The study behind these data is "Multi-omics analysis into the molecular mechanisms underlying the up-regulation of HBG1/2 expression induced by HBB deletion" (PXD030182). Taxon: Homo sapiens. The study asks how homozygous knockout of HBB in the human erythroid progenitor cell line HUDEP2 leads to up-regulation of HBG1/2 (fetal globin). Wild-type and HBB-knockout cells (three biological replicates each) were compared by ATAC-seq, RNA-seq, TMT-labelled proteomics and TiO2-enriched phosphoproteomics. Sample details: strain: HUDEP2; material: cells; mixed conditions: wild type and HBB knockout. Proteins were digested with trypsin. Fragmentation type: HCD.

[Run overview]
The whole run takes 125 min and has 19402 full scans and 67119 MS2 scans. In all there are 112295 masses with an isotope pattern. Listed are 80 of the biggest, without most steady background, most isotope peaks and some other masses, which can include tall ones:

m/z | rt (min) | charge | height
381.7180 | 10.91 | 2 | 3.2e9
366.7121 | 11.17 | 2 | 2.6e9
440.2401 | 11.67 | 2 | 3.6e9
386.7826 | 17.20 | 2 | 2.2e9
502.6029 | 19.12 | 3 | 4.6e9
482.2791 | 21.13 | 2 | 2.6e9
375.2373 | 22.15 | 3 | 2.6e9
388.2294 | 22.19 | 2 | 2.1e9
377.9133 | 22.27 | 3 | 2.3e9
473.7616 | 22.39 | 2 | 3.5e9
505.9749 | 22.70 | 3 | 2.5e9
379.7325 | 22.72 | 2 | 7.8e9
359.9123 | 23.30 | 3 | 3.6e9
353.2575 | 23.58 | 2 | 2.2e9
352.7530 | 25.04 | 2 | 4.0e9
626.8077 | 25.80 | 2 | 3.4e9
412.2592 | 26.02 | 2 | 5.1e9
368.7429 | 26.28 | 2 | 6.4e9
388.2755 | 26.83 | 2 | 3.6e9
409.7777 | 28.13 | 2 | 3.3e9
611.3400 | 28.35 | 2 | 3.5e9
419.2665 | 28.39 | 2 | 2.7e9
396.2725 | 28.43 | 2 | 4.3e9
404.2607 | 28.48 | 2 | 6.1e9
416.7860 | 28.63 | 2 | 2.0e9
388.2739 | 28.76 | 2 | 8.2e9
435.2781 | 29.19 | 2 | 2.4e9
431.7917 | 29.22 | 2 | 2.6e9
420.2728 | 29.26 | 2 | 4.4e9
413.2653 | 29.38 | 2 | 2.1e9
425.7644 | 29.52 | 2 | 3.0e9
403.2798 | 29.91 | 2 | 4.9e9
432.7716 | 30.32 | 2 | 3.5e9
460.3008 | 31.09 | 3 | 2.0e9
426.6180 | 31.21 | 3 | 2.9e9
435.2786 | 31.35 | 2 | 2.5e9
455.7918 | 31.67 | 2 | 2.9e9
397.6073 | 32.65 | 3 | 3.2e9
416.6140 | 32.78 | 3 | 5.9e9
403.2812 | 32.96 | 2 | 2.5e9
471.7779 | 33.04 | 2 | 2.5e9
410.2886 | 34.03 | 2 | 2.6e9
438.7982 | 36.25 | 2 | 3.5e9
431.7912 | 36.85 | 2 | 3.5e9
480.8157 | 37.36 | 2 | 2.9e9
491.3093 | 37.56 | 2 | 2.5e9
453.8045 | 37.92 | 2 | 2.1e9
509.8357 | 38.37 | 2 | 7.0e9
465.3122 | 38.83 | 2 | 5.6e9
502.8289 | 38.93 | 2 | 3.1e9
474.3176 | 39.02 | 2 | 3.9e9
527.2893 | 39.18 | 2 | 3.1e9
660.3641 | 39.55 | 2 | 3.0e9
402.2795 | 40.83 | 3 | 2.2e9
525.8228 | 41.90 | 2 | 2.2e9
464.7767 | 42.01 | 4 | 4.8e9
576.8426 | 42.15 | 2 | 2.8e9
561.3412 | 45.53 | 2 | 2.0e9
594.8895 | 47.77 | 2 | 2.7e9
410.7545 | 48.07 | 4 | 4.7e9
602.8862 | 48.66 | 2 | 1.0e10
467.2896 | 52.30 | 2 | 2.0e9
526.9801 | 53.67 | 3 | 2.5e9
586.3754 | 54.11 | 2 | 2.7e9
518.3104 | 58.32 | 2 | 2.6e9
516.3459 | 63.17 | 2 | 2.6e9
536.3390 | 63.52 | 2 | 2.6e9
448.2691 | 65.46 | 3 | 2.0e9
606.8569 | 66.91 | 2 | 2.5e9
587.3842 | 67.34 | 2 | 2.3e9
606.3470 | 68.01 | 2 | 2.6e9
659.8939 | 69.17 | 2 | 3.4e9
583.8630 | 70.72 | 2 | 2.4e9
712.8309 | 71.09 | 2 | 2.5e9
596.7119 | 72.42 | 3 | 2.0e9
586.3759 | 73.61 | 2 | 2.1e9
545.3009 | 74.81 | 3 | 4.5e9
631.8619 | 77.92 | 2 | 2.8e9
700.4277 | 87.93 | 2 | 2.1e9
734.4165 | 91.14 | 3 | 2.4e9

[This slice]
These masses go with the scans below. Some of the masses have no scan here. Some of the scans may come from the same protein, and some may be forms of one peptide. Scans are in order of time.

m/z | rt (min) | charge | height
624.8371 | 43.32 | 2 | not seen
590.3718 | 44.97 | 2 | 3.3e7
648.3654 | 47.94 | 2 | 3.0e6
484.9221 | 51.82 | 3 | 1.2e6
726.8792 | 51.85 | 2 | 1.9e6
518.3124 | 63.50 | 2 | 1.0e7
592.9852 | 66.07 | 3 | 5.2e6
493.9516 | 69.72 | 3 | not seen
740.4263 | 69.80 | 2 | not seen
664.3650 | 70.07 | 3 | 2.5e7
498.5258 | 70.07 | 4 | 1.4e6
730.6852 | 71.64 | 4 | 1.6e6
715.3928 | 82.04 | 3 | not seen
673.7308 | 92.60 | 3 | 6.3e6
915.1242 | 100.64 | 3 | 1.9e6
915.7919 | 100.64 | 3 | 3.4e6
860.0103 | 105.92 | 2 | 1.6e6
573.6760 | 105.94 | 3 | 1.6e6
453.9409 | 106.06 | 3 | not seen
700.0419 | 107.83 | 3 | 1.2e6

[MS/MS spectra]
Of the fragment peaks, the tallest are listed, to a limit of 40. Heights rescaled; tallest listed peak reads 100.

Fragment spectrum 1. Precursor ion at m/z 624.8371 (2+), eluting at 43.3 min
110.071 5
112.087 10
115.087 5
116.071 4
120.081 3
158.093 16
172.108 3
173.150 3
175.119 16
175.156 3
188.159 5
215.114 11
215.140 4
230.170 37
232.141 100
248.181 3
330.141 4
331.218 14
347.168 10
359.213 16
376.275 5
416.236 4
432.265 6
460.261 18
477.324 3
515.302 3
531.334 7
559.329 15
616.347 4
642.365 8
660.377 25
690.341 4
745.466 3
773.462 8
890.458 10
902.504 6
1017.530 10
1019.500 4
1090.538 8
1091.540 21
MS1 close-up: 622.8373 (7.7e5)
Best hit: [TMT6plex]-ETVTLEDGR
Est. probability: 0.99
From: Probable C-mannosyltransferase DPY19L4 (DPY19L4, Q7Z388)
Assignments:
110.071 5 ?
112.087 10 imm R-NH3
115.087 5 ?
116.071 4 ?
120.081 3 ?
158.093 16 y1-NH3
172.108 3 ?
173.150 3 ?
175.119 16 y1
175.156 3 ?
188.159 5 ?
215.114 11 y2-NH3
215.140 4 int. TL
230.170 37 tag ion
232.141 100 y2
248.181 3 ?
330.141 4 y3-NH3
331.218 14 a1
347.168 10 y3
359.213 16 b1
376.275 5 ?
416.236 4 ?
432.265 6 a2
460.261 18 b2
477.324 3 ?
515.302 3 ?
531.334 7 a3
559.329 15 b3
616.347 4 ?
642.365 8 b4-H2O
660.377 25 b4
690.341 4 y6
745.466 3 a5
773.462 8 b5
890.458 10 y8
902.504 6 b6
1017.530 10 b7
1019.500 4 ?
1090.538 8 ?
1091.540 21 ?

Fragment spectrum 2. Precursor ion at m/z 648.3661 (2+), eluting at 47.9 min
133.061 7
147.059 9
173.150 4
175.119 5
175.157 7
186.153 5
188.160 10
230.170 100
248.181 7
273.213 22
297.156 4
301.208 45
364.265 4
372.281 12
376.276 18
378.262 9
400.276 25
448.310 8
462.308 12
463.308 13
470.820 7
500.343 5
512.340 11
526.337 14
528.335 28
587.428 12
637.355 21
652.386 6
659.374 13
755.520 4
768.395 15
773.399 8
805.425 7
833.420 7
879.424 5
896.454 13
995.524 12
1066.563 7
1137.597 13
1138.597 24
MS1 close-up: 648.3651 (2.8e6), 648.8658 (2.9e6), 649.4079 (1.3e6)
Best hit: [+229.1629]-AVQMC[+71.0371]SK[+229.1629]
Est. probability: 0.90
From: Nucleosome-remodeling factor subunit BPTF (BPTF, Q12830)
Assignments:
133.061 7 ?
147.059 9 ?
173.150 4 ?
175.119 5 ?
175.157 7 ?
186.153 5 ?
188.160 10 ?
230.170 100 tag ion
248.181 7 ?
273.213 22 a1
297.156 4 ?
301.208 45 b1
364.265 4 ?
372.281 12 a2
376.276 18 y1
378.262 9 ?
400.276 25 b2
448.310 8 ?
462.308 12 ?
463.308 13 y2
470.820 7 ?
500.343 5 a3
512.340 11 ?
526.337 14 ?
528.335 28 b3
587.428 12 ?
637.355 21 y3
652.386 6 ?
659.374 13 b4
755.520 4 ?
768.395 15 y4
773.399 8 ?
805.425 7 a5
833.420 7 b5
879.424 5 y5-NH3
896.454 13 y5
995.524 12 y6
1066.563 7 ?
1137.597 13 ?
1138.597 24 ?

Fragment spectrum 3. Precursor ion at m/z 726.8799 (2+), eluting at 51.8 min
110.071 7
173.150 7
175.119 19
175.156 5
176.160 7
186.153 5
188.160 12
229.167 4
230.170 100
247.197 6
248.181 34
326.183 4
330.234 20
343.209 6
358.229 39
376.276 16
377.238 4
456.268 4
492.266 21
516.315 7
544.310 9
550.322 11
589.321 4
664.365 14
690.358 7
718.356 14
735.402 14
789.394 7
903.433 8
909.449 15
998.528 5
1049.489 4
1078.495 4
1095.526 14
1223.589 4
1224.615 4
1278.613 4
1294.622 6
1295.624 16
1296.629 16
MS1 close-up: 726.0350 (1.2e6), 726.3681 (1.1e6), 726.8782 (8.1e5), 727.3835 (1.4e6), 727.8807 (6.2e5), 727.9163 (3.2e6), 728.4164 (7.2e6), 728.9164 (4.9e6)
Best hit: [+229.1629]-QWC[+71.0371]ANC[+71.0371]K[+229.1629]
Est. probability: 0.90
From: MYND-type zinc finger-containing chromatin reader ZMYND8 (ZMYND8, Q9ULU4)
Assignments:
110.071 7 ?
173.150 7 ?
175.119 19 ?
175.156 5 ?
176.160 7 ?
186.153 5 ?
188.160 12 ?
229.167 4 ?
230.170 100 tag ion
247.197 6 ?
248.181 34 ?
326.183 4 ?
330.234 20 a1
343.209 6 ?
358.229 39 b1
376.276 16 y1
377.238 4 ?
456.268 4 ?
492.266 21 ?
516.315 7 a2
544.310 9 b2
550.322 11 y2
589.321 4 ?
664.365 14 y3
690.358 7 a3
718.356 14 b3
735.402 14 y4
789.394 7 b4
903.433 8 b5
909.449 15 y5
998.528 5 ?
1049.489 4 ?
1078.495 4 y6-NH3
1095.526 14 y6
1223.589 4 ?
1224.615 4 ?
1278.613 4 ?
1294.622 6 ?
1295.624 16 ?
1296.629 16 ?

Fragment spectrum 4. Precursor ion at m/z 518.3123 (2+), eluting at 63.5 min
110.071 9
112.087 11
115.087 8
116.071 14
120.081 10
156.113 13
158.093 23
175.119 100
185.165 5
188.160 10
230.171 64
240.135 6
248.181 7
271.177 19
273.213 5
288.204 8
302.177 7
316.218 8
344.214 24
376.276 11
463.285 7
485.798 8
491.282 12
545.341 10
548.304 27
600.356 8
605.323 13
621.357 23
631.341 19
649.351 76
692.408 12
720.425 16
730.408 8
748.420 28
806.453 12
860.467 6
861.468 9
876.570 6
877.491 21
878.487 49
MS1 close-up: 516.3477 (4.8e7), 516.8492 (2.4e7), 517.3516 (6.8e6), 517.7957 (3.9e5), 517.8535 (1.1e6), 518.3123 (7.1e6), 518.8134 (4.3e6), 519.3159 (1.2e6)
Best hit: [TMT6plex]-NFGTVLR
Est. probability: 0.99
From: Nucleosome-remodeling factor subunit BPTF (BPTF, Q12830)
Assignments:
110.071 9 ?
112.087 11 imm R-NH3
115.087 8 ?
116.071 14 ?
120.081 10 imm F
156.113 13 ?
158.093 23 y1-NH3
175.119 100 y1
185.165 5 ?
188.160 10 ?
230.171 64 tag ion
240.135 6 ?
248.181 7 ?
271.177 19 y2-NH3
273.213 5 ?
288.204 8 y2
302.177 7 ?
316.218 8 a1
344.214 24 b1
376.276 11 ?
463.285 7 a2
485.798 8 ?
491.282 12 b2
545.341 10 y5
548.304 27 b3
600.356 8 ?
605.323 13 ?
621.357 23 a4
631.341 19 b4-H2O
649.351 76 b4
692.408 12 y6
720.425 16 a5
730.408 8 b5-H2O
748.420 28 b5
806.453 12 ?
860.467 6 ?
861.468 9 ?
876.570 6 ?
877.491 21 ?
878.487 49 ?

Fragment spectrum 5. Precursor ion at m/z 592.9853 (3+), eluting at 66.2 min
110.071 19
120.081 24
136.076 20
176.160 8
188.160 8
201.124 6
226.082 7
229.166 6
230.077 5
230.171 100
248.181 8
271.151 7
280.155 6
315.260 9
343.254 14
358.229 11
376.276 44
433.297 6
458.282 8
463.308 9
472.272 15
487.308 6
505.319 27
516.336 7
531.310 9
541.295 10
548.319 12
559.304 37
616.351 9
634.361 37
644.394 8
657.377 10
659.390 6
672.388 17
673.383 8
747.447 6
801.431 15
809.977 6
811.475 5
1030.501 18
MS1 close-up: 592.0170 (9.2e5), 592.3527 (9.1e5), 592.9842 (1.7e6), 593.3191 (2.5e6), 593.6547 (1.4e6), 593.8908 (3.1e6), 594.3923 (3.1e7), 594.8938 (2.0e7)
Best hit: [TMT6plex]-QNSIENDIEEK[TMT6plex]
Est. probability: 0.99
From: Nucleosome-remodeling factor subunit BPTF (BPTF, Q12830)
Assignments:
110.071 19 ?
120.081 24 ?
136.076 20 ?
176.160 8 ?
188.160 8 ?
201.124 6 int. SI
226.082 7 ?
229.166 6 ?
230.077 5 int. ND
230.171 100 tag ion
248.181 8 ?
271.151 7 ?
280.155 6 ?
315.260 9 ?
343.254 14 ?
358.229 11 b1
376.276 44 y1
433.297 6 ?
458.282 8 ?
463.308 9 ?
472.272 15 b2
487.308 6 y2-H2O
505.319 27 y2
516.336 7 ?
531.310 9 a3
541.295 10 b3-H2O
548.319 12 ?
559.304 37 b3
616.351 9 y3-H2O
634.361 37 y3
644.394 8 a4
657.377 10 ?
659.390 6 ?
672.388 17 b4
673.383 8 ?
747.447 6 y4
801.431 15 b5
809.977 6 ?
811.475 5 ?
1030.501 18 b7

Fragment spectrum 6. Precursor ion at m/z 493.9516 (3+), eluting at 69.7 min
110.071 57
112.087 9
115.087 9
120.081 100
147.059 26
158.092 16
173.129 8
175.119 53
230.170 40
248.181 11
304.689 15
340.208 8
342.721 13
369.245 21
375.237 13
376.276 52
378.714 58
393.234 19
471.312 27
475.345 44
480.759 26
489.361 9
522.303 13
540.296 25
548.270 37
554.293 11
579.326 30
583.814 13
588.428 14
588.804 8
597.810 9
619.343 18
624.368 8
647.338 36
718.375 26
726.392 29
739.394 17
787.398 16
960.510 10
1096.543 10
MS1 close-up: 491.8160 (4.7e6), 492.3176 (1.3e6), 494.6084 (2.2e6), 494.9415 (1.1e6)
Best hit: [+229.1629]-C[+71.0371]SGVAC[+71.0371]LVK[+229.1629]
Est. probability: 0.90
From: Actin nucleation-promoting factor WASL (WASL, O00401)
Assignments:
110.071 57 ?
112.087 9 ?
115.087 9 ?
120.081 100 ?
147.059 26 ?
158.092 16 ?
173.129 8 ?
175.119 53 ?
230.170 40 tag ion
248.181 11 ?
304.689 15 ?
340.208 8 ?
342.721 13 ?
369.245 21 ?
375.237 13 ?
376.276 52 y1
378.714 58 ?
393.234 19 ?
471.312 27 ?
475.345 44 y2
480.759 26 ?
489.361 9 ?
522.303 13 ?
540.296 25 ?
548.270 37 b3
554.293 11 ?
579.326 30 ?
583.814 13 ?
588.428 14 y3
588.804 8 ?
597.810 9 ?
619.343 18 a4
624.368 8 ?
647.338 36 b4
718.375 26 b5
726.392 29 ?
739.394 17 ?
787.398 16 ?
960.510 10 ?
1096.543 10 ?
Likely co-fragmented peptide: [TMT6plex]-RPTGDFGFSLR, charge 3, m/z 494.61; its peaks: 175.12 = y1, 375.24 = y3, 522.30 = y4, 579.33 = y5, 726.39 = y6, 960.51 = b7, 1096.54 = y10

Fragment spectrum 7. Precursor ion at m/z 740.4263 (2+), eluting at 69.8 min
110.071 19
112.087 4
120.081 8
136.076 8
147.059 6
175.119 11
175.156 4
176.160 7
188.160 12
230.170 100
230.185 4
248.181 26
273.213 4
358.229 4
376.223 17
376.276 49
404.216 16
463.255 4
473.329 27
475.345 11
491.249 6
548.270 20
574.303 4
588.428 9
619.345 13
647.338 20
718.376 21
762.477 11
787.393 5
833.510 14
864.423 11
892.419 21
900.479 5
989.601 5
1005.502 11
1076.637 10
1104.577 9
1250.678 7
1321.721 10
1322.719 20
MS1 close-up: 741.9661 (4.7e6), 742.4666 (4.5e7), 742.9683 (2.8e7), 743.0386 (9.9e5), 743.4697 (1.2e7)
Same neutral mass as scan 6, in a different charge state and at about the same time. Recurring here: scan 6's b3, b4, b5, y1, y2 and y3.
Best hit: [+229.1629]-C[+71.0371]SGVAC[+71.0371]LVK[+229.1629]
Est. probability: 0.90
From: Actin nucleation-promoting factor WASL (WASL, O00401)
Assignments:
110.071 19 ?
112.087 4 ?
120.081 8 ?
136.076 8 ?
147.059 6 ?
175.119 11 ?
175.156 4 ?
176.160 7 ?
188.160 12 ?
230.170 100 tag ion
230.185 4 ?
248.181 26 ?
273.213 4 ?
358.229 4 ?
376.223 17 a1
376.276 49 y1
404.216 16 b1
463.255 4 a2
473.329 27 ?
475.345 11 y2
491.249 6 b2
548.270 20 b3
574.303 4 ?
588.428 9 y3
619.345 13 a4
647.338 20 b4
718.376 21 b5
762.477 11 y4
787.393 5 ?
833.510 14 y5
864.423 11 a6
892.419 21 b6
900.479 5 ?
989.601 5 y7
1005.502 11 b7
1076.637 10 y8
1104.577 9 b8
1250.678 7 ?
1321.721 10 ?
1322.719 20 ?

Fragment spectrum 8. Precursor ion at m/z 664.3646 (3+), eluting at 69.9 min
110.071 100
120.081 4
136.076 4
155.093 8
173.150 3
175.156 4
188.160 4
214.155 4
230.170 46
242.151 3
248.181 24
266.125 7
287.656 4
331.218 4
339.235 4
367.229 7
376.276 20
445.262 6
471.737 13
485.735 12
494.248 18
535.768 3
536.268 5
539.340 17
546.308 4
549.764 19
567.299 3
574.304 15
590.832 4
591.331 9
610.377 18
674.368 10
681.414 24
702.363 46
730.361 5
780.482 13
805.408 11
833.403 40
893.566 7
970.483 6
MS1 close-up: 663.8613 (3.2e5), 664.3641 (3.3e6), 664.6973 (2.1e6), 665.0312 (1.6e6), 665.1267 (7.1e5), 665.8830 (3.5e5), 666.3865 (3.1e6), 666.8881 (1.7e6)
Best hit: [TMT6plex]-TNEQMHQLVAAYK[TMT6plex]
Est. probability: 0.99
From: Annexin A6 (ANXA6, P08133)
Assignments:
110.071 100 imm H
120.081 4 ?
136.076 4 imm Y
155.093 8 ?
173.150 3 ?
175.156 4 ?
188.160 4 ?
214.155 4 int. QL-CO
230.170 46 tag ion
242.151 3 int. QL
248.181 24 ?
266.125 7 int. HQ
287.656 4 ?
331.218 4 b1
339.235 4 ?
367.229 7 ?
376.276 20 y1
445.262 6 b2
471.737 13 ?
485.735 12 b6++
494.248 18 ?
535.768 3 ?
536.268 5 ?
539.340 17 y2
546.308 4 a3
549.764 19 b7++
567.299 3 ?
574.304 15 b3
590.832 4 ?
591.331 9 ?
610.377 18 y3
674.368 10 a4
681.414 24 y4
702.363 46 b4
730.361 5 ?
780.482 13 y5
805.408 11 a5
833.403 40 b5
893.566 7 y6
970.483 6 ?

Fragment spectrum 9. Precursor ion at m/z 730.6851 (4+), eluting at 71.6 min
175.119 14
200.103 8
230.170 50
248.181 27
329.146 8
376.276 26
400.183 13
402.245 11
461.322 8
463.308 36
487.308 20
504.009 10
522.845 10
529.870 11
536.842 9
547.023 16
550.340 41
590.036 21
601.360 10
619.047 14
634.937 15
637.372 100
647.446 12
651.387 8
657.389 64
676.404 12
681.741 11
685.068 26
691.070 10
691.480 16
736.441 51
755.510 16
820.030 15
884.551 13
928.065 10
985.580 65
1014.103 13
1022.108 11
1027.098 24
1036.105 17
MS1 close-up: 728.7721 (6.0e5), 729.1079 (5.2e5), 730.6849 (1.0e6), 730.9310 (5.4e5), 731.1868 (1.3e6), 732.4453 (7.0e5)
Best hit: [TMT6plex]-NK[TMT6plex]K[TMT6plex]PLIQEESDTIVSSSK[TMT6plex]
Est. probability: 0.99
From: Nucleosome-remodeling factor subunit BPTF (BPTF, Q12830)
Assignments:
175.119 14 ?
200.103 8 ?
230.170 50 tag ion
248.181 27 ?
329.146 8 ?
376.276 26 y1
400.183 13 ?
402.245 11 ?
461.322 8 b6+++
463.308 36 y2
487.308 20 ?
504.009 10 b7+++
522.845 10 ?
529.870 11 b3++
536.842 9 ?
547.023 16 b8+++
550.340 41 y3
590.036 21 b9+++
601.360 10 ?
619.047 14 b10+++
634.937 15 b5++
637.372 100 y4
647.446 12 ?
651.387 8 ?
657.389 64 b11+++
676.404 12 ?
681.741 11 ?
685.068 26 ?
691.070 10 b12+++
691.480 16 b6++
736.441 51 y5
755.510 16 b7++
820.030 15 b8++
884.551 13 b9++
928.065 10 b10++
985.580 65 b11++
1014.103 13 ?
1022.108 11 ?
1027.098 24 b12-H2O++
1036.105 17 b12++

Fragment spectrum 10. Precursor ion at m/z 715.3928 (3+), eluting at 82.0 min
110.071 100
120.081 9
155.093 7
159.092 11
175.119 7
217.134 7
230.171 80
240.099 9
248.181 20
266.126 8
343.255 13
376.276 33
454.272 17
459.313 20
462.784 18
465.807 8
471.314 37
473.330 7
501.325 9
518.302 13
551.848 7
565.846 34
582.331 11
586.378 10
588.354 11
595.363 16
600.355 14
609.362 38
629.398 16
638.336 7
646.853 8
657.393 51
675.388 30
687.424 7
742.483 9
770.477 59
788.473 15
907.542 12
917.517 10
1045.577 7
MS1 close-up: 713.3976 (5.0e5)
Best hit: [TMT6plex]-LQWLHQQELSEM[Oxidation]K[TMT6plex]
Est. probability: 0.99
From: MYND-type zinc finger-containing chromatin reader ZMYND8 (ZMYND8, Q9ULU4)
Assignments:
110.071 100 imm H
120.081 9 ?
155.093 7 ?
159.092 11 imm W
175.119 7 ?
217.134 7 ?
230.171 80 tag ion
240.099 9 ?
248.181 20 ?
266.126 8 int. HQ
343.255 13 b1
376.276 33 y1
454.272 17 b5++
459.313 20 y2-CH4SO
462.784 18 ?
465.807 8 ?
471.314 37 b2
473.330 7 ?
501.325 9 ?
518.302 13 b6++
551.848 7 ?
565.846 34 ?
582.331 11 b7++
586.378 10 ?
588.354 11 y3-CH4SO
595.363 16 ?
600.355 14 ?
609.362 38 ?
629.398 16 a3
638.336 7 b8-NH3++
646.853 8 b8++
657.393 51 b3
675.388 30 y4-CH4SO
687.424 7 ?
742.483 9 a4
770.477 59 b4
788.473 15 y5-CH4SO
907.542 12 b5
917.517 10 y6-CH4SO
1045.577 7 y7-CH4SO

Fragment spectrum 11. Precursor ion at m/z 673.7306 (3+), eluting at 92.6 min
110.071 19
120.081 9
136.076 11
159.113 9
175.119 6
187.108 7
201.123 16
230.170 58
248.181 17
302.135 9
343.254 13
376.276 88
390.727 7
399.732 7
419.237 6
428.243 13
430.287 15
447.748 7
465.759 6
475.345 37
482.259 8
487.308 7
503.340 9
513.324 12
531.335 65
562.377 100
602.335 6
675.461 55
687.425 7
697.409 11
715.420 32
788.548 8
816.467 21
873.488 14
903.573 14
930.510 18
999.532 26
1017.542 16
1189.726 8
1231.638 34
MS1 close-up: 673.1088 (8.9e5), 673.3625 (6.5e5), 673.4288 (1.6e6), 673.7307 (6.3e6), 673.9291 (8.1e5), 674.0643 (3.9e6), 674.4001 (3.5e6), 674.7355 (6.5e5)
Best hit: [TMT6plex]-LSTPSTGGSVDIISVK[TMT6plex]
Est. probability: 0.99
From: Nucleosome-remodeling factor subunit BPTF (BPTF, Q12830)
Assignments:
110.071 19 ?
120.081 9 ?
136.076 11 ?
159.113 9 int. SV-CO
175.119 6 ?
187.108 7 int. SV
201.123 16 int. IS
230.170 58 tag ion
248.181 17 ?
302.135 9 int. SVD
343.254 13 b1
376.276 88 y1
390.727 7 ?
399.732 7 ?
419.237 6 ?
428.243 13 ?
430.287 15 b2
447.748 7 ?
465.759 6 ?
475.345 37 y2
482.259 8 ?
487.308 7 ?
503.340 9 a3
513.324 12 b3-H2O
531.335 65 b3
562.377 100 y3
602.335 6 ?
675.461 55 y4
687.425 7 a5
697.409 11 b5-H2O
715.420 32 b5
788.548 8 y5
816.467 21 b6
873.488 14 b7
903.573 14 y6
930.510 18 b8
999.532 26 b9-H2O
1017.542 16 b9
1189.726 8 ?
1231.638 34 b11

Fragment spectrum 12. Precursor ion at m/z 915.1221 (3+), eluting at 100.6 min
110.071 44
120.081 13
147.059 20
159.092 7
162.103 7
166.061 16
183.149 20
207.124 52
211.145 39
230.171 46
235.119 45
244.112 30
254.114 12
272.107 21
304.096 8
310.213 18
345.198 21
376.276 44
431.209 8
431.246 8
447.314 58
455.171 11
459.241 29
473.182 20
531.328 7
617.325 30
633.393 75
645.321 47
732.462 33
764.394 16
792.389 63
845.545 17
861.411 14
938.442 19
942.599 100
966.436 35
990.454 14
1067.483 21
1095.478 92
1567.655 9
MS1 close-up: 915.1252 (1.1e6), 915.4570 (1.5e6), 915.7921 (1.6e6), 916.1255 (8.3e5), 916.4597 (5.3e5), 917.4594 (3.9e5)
Best hit: [+229.1629]-DNWFC[+71.0371]EPC[+71.0371]SNPHPLVWAK[+229.1629]
Est. probability: 0.90
From: MYND-type zinc finger-containing chromatin reader ZMYND8 (ZMYND8, Q9ULU4)
Assignments:
110.071 44 imm H
120.081 13 imm F
147.059 20 ?
159.092 7 imm W
162.103 7 ?
166.061 16 ?
183.149 20 int. PL-CO
207.124 52 int. PH-CO
211.145 39 int. PL
230.171 46 tag ion
235.119 45 int. PH
244.112 30 int. PC[+71.0371]-CO
254.114 12 ?
272.107 21 int. PC[+71.0371]
304.096 8 int. C[+71.0371]E
310.213 18 int. PLV
345.198 21 b1
376.276 44 y1
431.209 8 ?
431.246 8 a2
447.314 58 y2
455.171 11 ?
459.241 29 b2
473.182 20 int. PC[+71.0371]SN
531.328 7 ?
617.325 30 a3
633.393 75 y3
645.321 47 b3
732.462 33 y4
764.394 16 a4
792.389 63 b4
845.545 17 y5
861.411 14 ?
938.442 19 a5
942.599 100 y6
966.436 35 b5
990.454 14 ?
1067.483 21 a6
1095.478 92 b6
1567.655 9 b10

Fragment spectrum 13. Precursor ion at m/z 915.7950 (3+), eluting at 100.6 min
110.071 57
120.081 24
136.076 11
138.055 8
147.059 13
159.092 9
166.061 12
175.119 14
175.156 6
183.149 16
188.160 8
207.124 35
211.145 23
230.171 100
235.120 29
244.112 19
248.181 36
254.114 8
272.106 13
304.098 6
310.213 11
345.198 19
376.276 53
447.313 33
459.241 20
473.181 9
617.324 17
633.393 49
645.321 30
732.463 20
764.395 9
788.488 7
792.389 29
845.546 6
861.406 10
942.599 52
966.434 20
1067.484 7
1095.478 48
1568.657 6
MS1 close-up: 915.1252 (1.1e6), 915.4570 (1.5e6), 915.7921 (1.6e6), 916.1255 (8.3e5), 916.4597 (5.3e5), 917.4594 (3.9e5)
Best hit: [+229.1629]-DNWFC[+71.0371]EPC[+71.0371]SNPHPLVWAK[+229.1629] isolated at M+2
Est. probability: 0.90
From: MYND-type zinc finger-containing chromatin reader ZMYND8 (ZMYND8, Q9ULU4)
Assignments:
110.071 57 imm H
120.081 24 imm F
136.076 11 ?
138.055 8 ?
147.059 13 ?
159.092 9 imm W
166.061 12 ?
175.119 14 ?
175.156 6 ?
183.149 16 int. PL-CO
188.160 8 ?
207.124 35 int. PH-CO
211.145 23 int. PL
230.171 100 tag ion
235.120 29 int. PH
244.112 19 int. PC[+71.0371]-CO
248.181 36 ?
254.114 8 ?
272.106 13 int. PC[+71.0371]
304.098 6 int. C[+71.0371]E
310.213 11 int. PLV
345.198 19 b1
376.276 53 y1
447.313 33 y2
459.241 20 b2
473.181 9 int. PC[+71.0371]SN
617.324 17 a3
633.393 49 y3
645.321 30 b3
732.463 20 y4
764.395 9 a4
788.488 7 ?
792.389 29 b4
845.546 6 y5
861.406 10 ?
942.599 52 y6
966.434 20 b5
1067.484 7 a6
1095.478 48 b6
1568.657 6 ?

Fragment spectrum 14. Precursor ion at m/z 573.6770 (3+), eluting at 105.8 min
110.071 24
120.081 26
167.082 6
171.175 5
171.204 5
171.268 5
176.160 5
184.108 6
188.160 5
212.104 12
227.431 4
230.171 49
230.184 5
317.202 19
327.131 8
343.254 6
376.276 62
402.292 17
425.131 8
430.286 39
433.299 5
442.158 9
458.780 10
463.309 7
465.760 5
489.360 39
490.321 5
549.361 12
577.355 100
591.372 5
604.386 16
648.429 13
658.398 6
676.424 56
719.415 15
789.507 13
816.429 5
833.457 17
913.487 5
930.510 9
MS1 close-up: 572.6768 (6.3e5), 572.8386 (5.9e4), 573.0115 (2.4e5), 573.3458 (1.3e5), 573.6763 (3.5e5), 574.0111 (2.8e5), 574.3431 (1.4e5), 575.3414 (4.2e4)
Best hit: [TMT6plex]-SIFVLPNDDLK[TMT6plex]
Est. probability: 0.99
From: Nucleosome-remodeling factor subunit BPTF (BPTF, Q12830)
Assignments:
110.071 24 ?
120.081 26 imm F
167.082 6 ?
171.175 5 ?
171.204 5 ?
171.268 5 ?
176.160 5 ?
184.108 6 int. PN-CO
188.160 5 ?
212.104 12 int. PN
227.431 4 ?
230.171 49 tag ion
230.184 5 ?
317.202 19 b1
327.131 8 int. PND
343.254 6 ?
376.276 62 y1
402.292 17 a2
425.131 8 ?
430.286 39 b2
433.299 5 ?
442.158 9 int. PNDD
458.780 10 ?
463.309 7 ?
465.760 5 y6++
489.360 39 y2
490.321 5 ?
549.361 12 a3
577.355 100 b3
591.372 5 ?
604.386 16 y3
648.429 13 a4
658.398 6 ?
676.424 56 b4
719.415 15 y4
789.507 13 b5
816.429 5 y5-NH3
833.457 17 y5
913.487 5 y6-NH3
930.510 9 y6

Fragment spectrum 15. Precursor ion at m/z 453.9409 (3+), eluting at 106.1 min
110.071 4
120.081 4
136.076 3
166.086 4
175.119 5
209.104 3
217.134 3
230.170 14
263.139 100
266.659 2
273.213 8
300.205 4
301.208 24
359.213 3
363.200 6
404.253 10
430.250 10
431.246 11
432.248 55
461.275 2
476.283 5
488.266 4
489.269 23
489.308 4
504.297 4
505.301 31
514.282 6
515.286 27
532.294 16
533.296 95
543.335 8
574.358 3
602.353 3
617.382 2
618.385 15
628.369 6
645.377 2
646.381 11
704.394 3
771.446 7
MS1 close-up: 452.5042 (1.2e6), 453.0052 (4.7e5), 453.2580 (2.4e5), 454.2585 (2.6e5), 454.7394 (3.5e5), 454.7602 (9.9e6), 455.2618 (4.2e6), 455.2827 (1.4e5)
Best hit: [TMT6plex]-EAILDIITSR
Est. probability: 0.90
From: Annexin A6 (ANXA6, P08133)
Assignments:
110.071 4 ?
120.081 4 ?
136.076 3 ?
166.086 4 ?
175.119 5 y1
209.104 3 ?
217.134 3 ?
230.170 14 tag ion
263.139 100 ?
266.659 2 ?
273.213 8 ?
300.205 4 ?
301.208 24 ?
359.213 3 b1
363.200 6 y3
404.253 10 ?
430.250 10 b2
431.246 11 ?
432.248 55 ?
461.275 2 ?
476.283 5 y4
488.266 4 ?
489.269 23 ?
489.308 4 ?
504.297 4 ?
505.301 31 ?
514.282 6 ?
515.286 27 ?
532.294 16 ?
533.296 95 ?
543.335 8 b3
574.358 3 ?
602.353 3 ?
617.382 2 ?
618.385 15 ?
628.369 6 ?
645.377 2 ?
646.381 11 ?
704.394 3 y6
771.446 7 b5

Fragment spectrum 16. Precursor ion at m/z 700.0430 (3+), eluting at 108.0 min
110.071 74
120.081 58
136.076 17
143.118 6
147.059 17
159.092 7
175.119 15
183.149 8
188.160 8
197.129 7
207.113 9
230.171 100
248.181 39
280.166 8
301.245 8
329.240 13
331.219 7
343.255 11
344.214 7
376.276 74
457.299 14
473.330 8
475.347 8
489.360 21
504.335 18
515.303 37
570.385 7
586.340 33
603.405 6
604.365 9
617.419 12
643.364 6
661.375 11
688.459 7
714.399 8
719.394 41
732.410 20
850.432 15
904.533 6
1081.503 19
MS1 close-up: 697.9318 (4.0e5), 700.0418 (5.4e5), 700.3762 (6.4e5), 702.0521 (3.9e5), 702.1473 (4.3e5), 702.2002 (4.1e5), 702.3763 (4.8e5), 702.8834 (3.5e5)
Best hit: [+229.1629]-NLFDMC[+71.0371]GISEAQLK[+229.1629]
Est. probability: 0.90
From: Actin nucleation-promoting factor WASL (WASL, O00401)
Assignments:
110.071 74 ?
120.081 58 imm F
136.076 17 ?
143.118 6 ?
147.059 17 ?
159.092 7 ?
175.119 15 ?
183.149 8 ?
188.160 8 ?
197.129 7 ?
207.113 9 ?
230.171 100 tag ion
248.181 39 ?
280.166 8 ?
301.245 8 ?
329.240 13 ?
331.219 7 ?
343.255 11 ?
344.214 7 b1
376.276 74 y1
457.299 14 b2
473.330 8 ?
475.347 8 ?
489.360 21 y2
504.335 18 ?
515.303 37 ?
570.385 7 ?
586.340 33 ?
603.405 6 ?
604.365 9 b3
617.419 12 y3
643.364 6 ?
661.375 11 ?
688.459 7 y4
714.399 8 ?
719.394 41 b4
732.410 20 ?
850.432 15 b5
904.533 6 y6
1081.503 19 b7

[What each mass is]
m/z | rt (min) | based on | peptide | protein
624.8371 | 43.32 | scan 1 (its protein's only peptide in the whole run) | [TMT6plex]-ETVTLEDGR | DPY19L4 (rests on one peptide)
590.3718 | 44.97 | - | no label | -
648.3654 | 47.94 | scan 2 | [+229.1629]-AVQMC[+71.0371]SK[+229.1629] | BPTF
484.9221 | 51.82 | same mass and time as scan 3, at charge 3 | [+229.1629]-QWC[+71.0371]ANC[+71.0371]K[+229.1629] | ZMYND8
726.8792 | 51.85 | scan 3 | [+229.1629]-QWC[+71.0371]ANC[+71.0371]K[+229.1629] | ZMYND8
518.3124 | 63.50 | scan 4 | [TMT6plex]-NFGTVLR | BPTF
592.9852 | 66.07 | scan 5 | [TMT6plex]-QNSIENDIEEK[TMT6plex] | BPTF
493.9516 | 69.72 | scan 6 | [+229.1629]-C[+71.0371]SGVAC[+71.0371]LVK[+229.1629] | WASL
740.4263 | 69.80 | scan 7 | [+229.1629]-C[+71.0371]SGVAC[+71.0371]LVK[+229.1629] | WASL
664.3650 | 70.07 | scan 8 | [TMT6plex]-TNEQMHQLVAAYK[TMT6plex] | ANXA6
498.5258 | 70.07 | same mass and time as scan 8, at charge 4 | [TMT6plex]-TNEQMHQLVAAYK[TMT6plex] | ANXA6
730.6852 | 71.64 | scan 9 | [TMT6plex]-NK[TMT6plex]K[TMT6plex]PLIQEESDTIVSSSK[TMT6plex] | BPTF
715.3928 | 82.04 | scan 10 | [TMT6plex]-LQWLHQQELSEM[Oxidation]K[TMT6plex] | ZMYND8
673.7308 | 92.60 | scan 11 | [TMT6plex]-LSTPSTGGSVDIISVK[TMT6plex] | BPTF
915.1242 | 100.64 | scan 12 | [+229.1629]-DNWFC[+71.0371]EPC[+71.0371]SNPHPLVWAK[+229.1629] | ZMYND8
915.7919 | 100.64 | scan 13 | [+229.1629]-DNWFC[+71.0371]EPC[+71.0371]SNPHPLVWAK[+229.1629] isolated at M+2 | ZMYND8
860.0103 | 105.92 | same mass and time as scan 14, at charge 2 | [TMT6plex]-SIFVLPNDDLK[TMT6plex] | BPTF
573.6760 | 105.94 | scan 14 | [TMT6plex]-SIFVLPNDDLK[TMT6plex] | BPTF
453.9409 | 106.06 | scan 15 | [TMT6plex]-EAILDIITSR | ANXA6
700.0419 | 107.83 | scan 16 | [+229.1629]-NLFDMC[+71.0371]GISEAQLK[+229.1629] | WASL

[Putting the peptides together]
- Scans 2, 4, 5, 9, 11 and 14: 6 peptides of Nucleosome-remodeling factor subunit BPTF (BPTF, Q12830). These scans cover residues 255-261, 936-942, 1308-1318, 1359-1376, 1761-1776 and 1845-1855 of its 3046 residues.
- Scans 3, 10, 12 and 13: 3 peptides of MYND-type zinc finger-containing chromatin reader ZMYND8 (ZMYND8, Q9ULU4). These scans cover residues 267-284, 970-982 and 1026-1032 of its 1186 residues.
- Scans 6, 7 and 16: 2 peptides of Actin nucleation-promoting factor WASL (WASL, O00401). These scans cover residues 61-69 and 234-247 of its 505 residues.
- Scans 8 and 15: 2 peptides of Annexin A6 (ANXA6, P08133). These scans cover residues 41-50 and 123-135 of its 673 residues.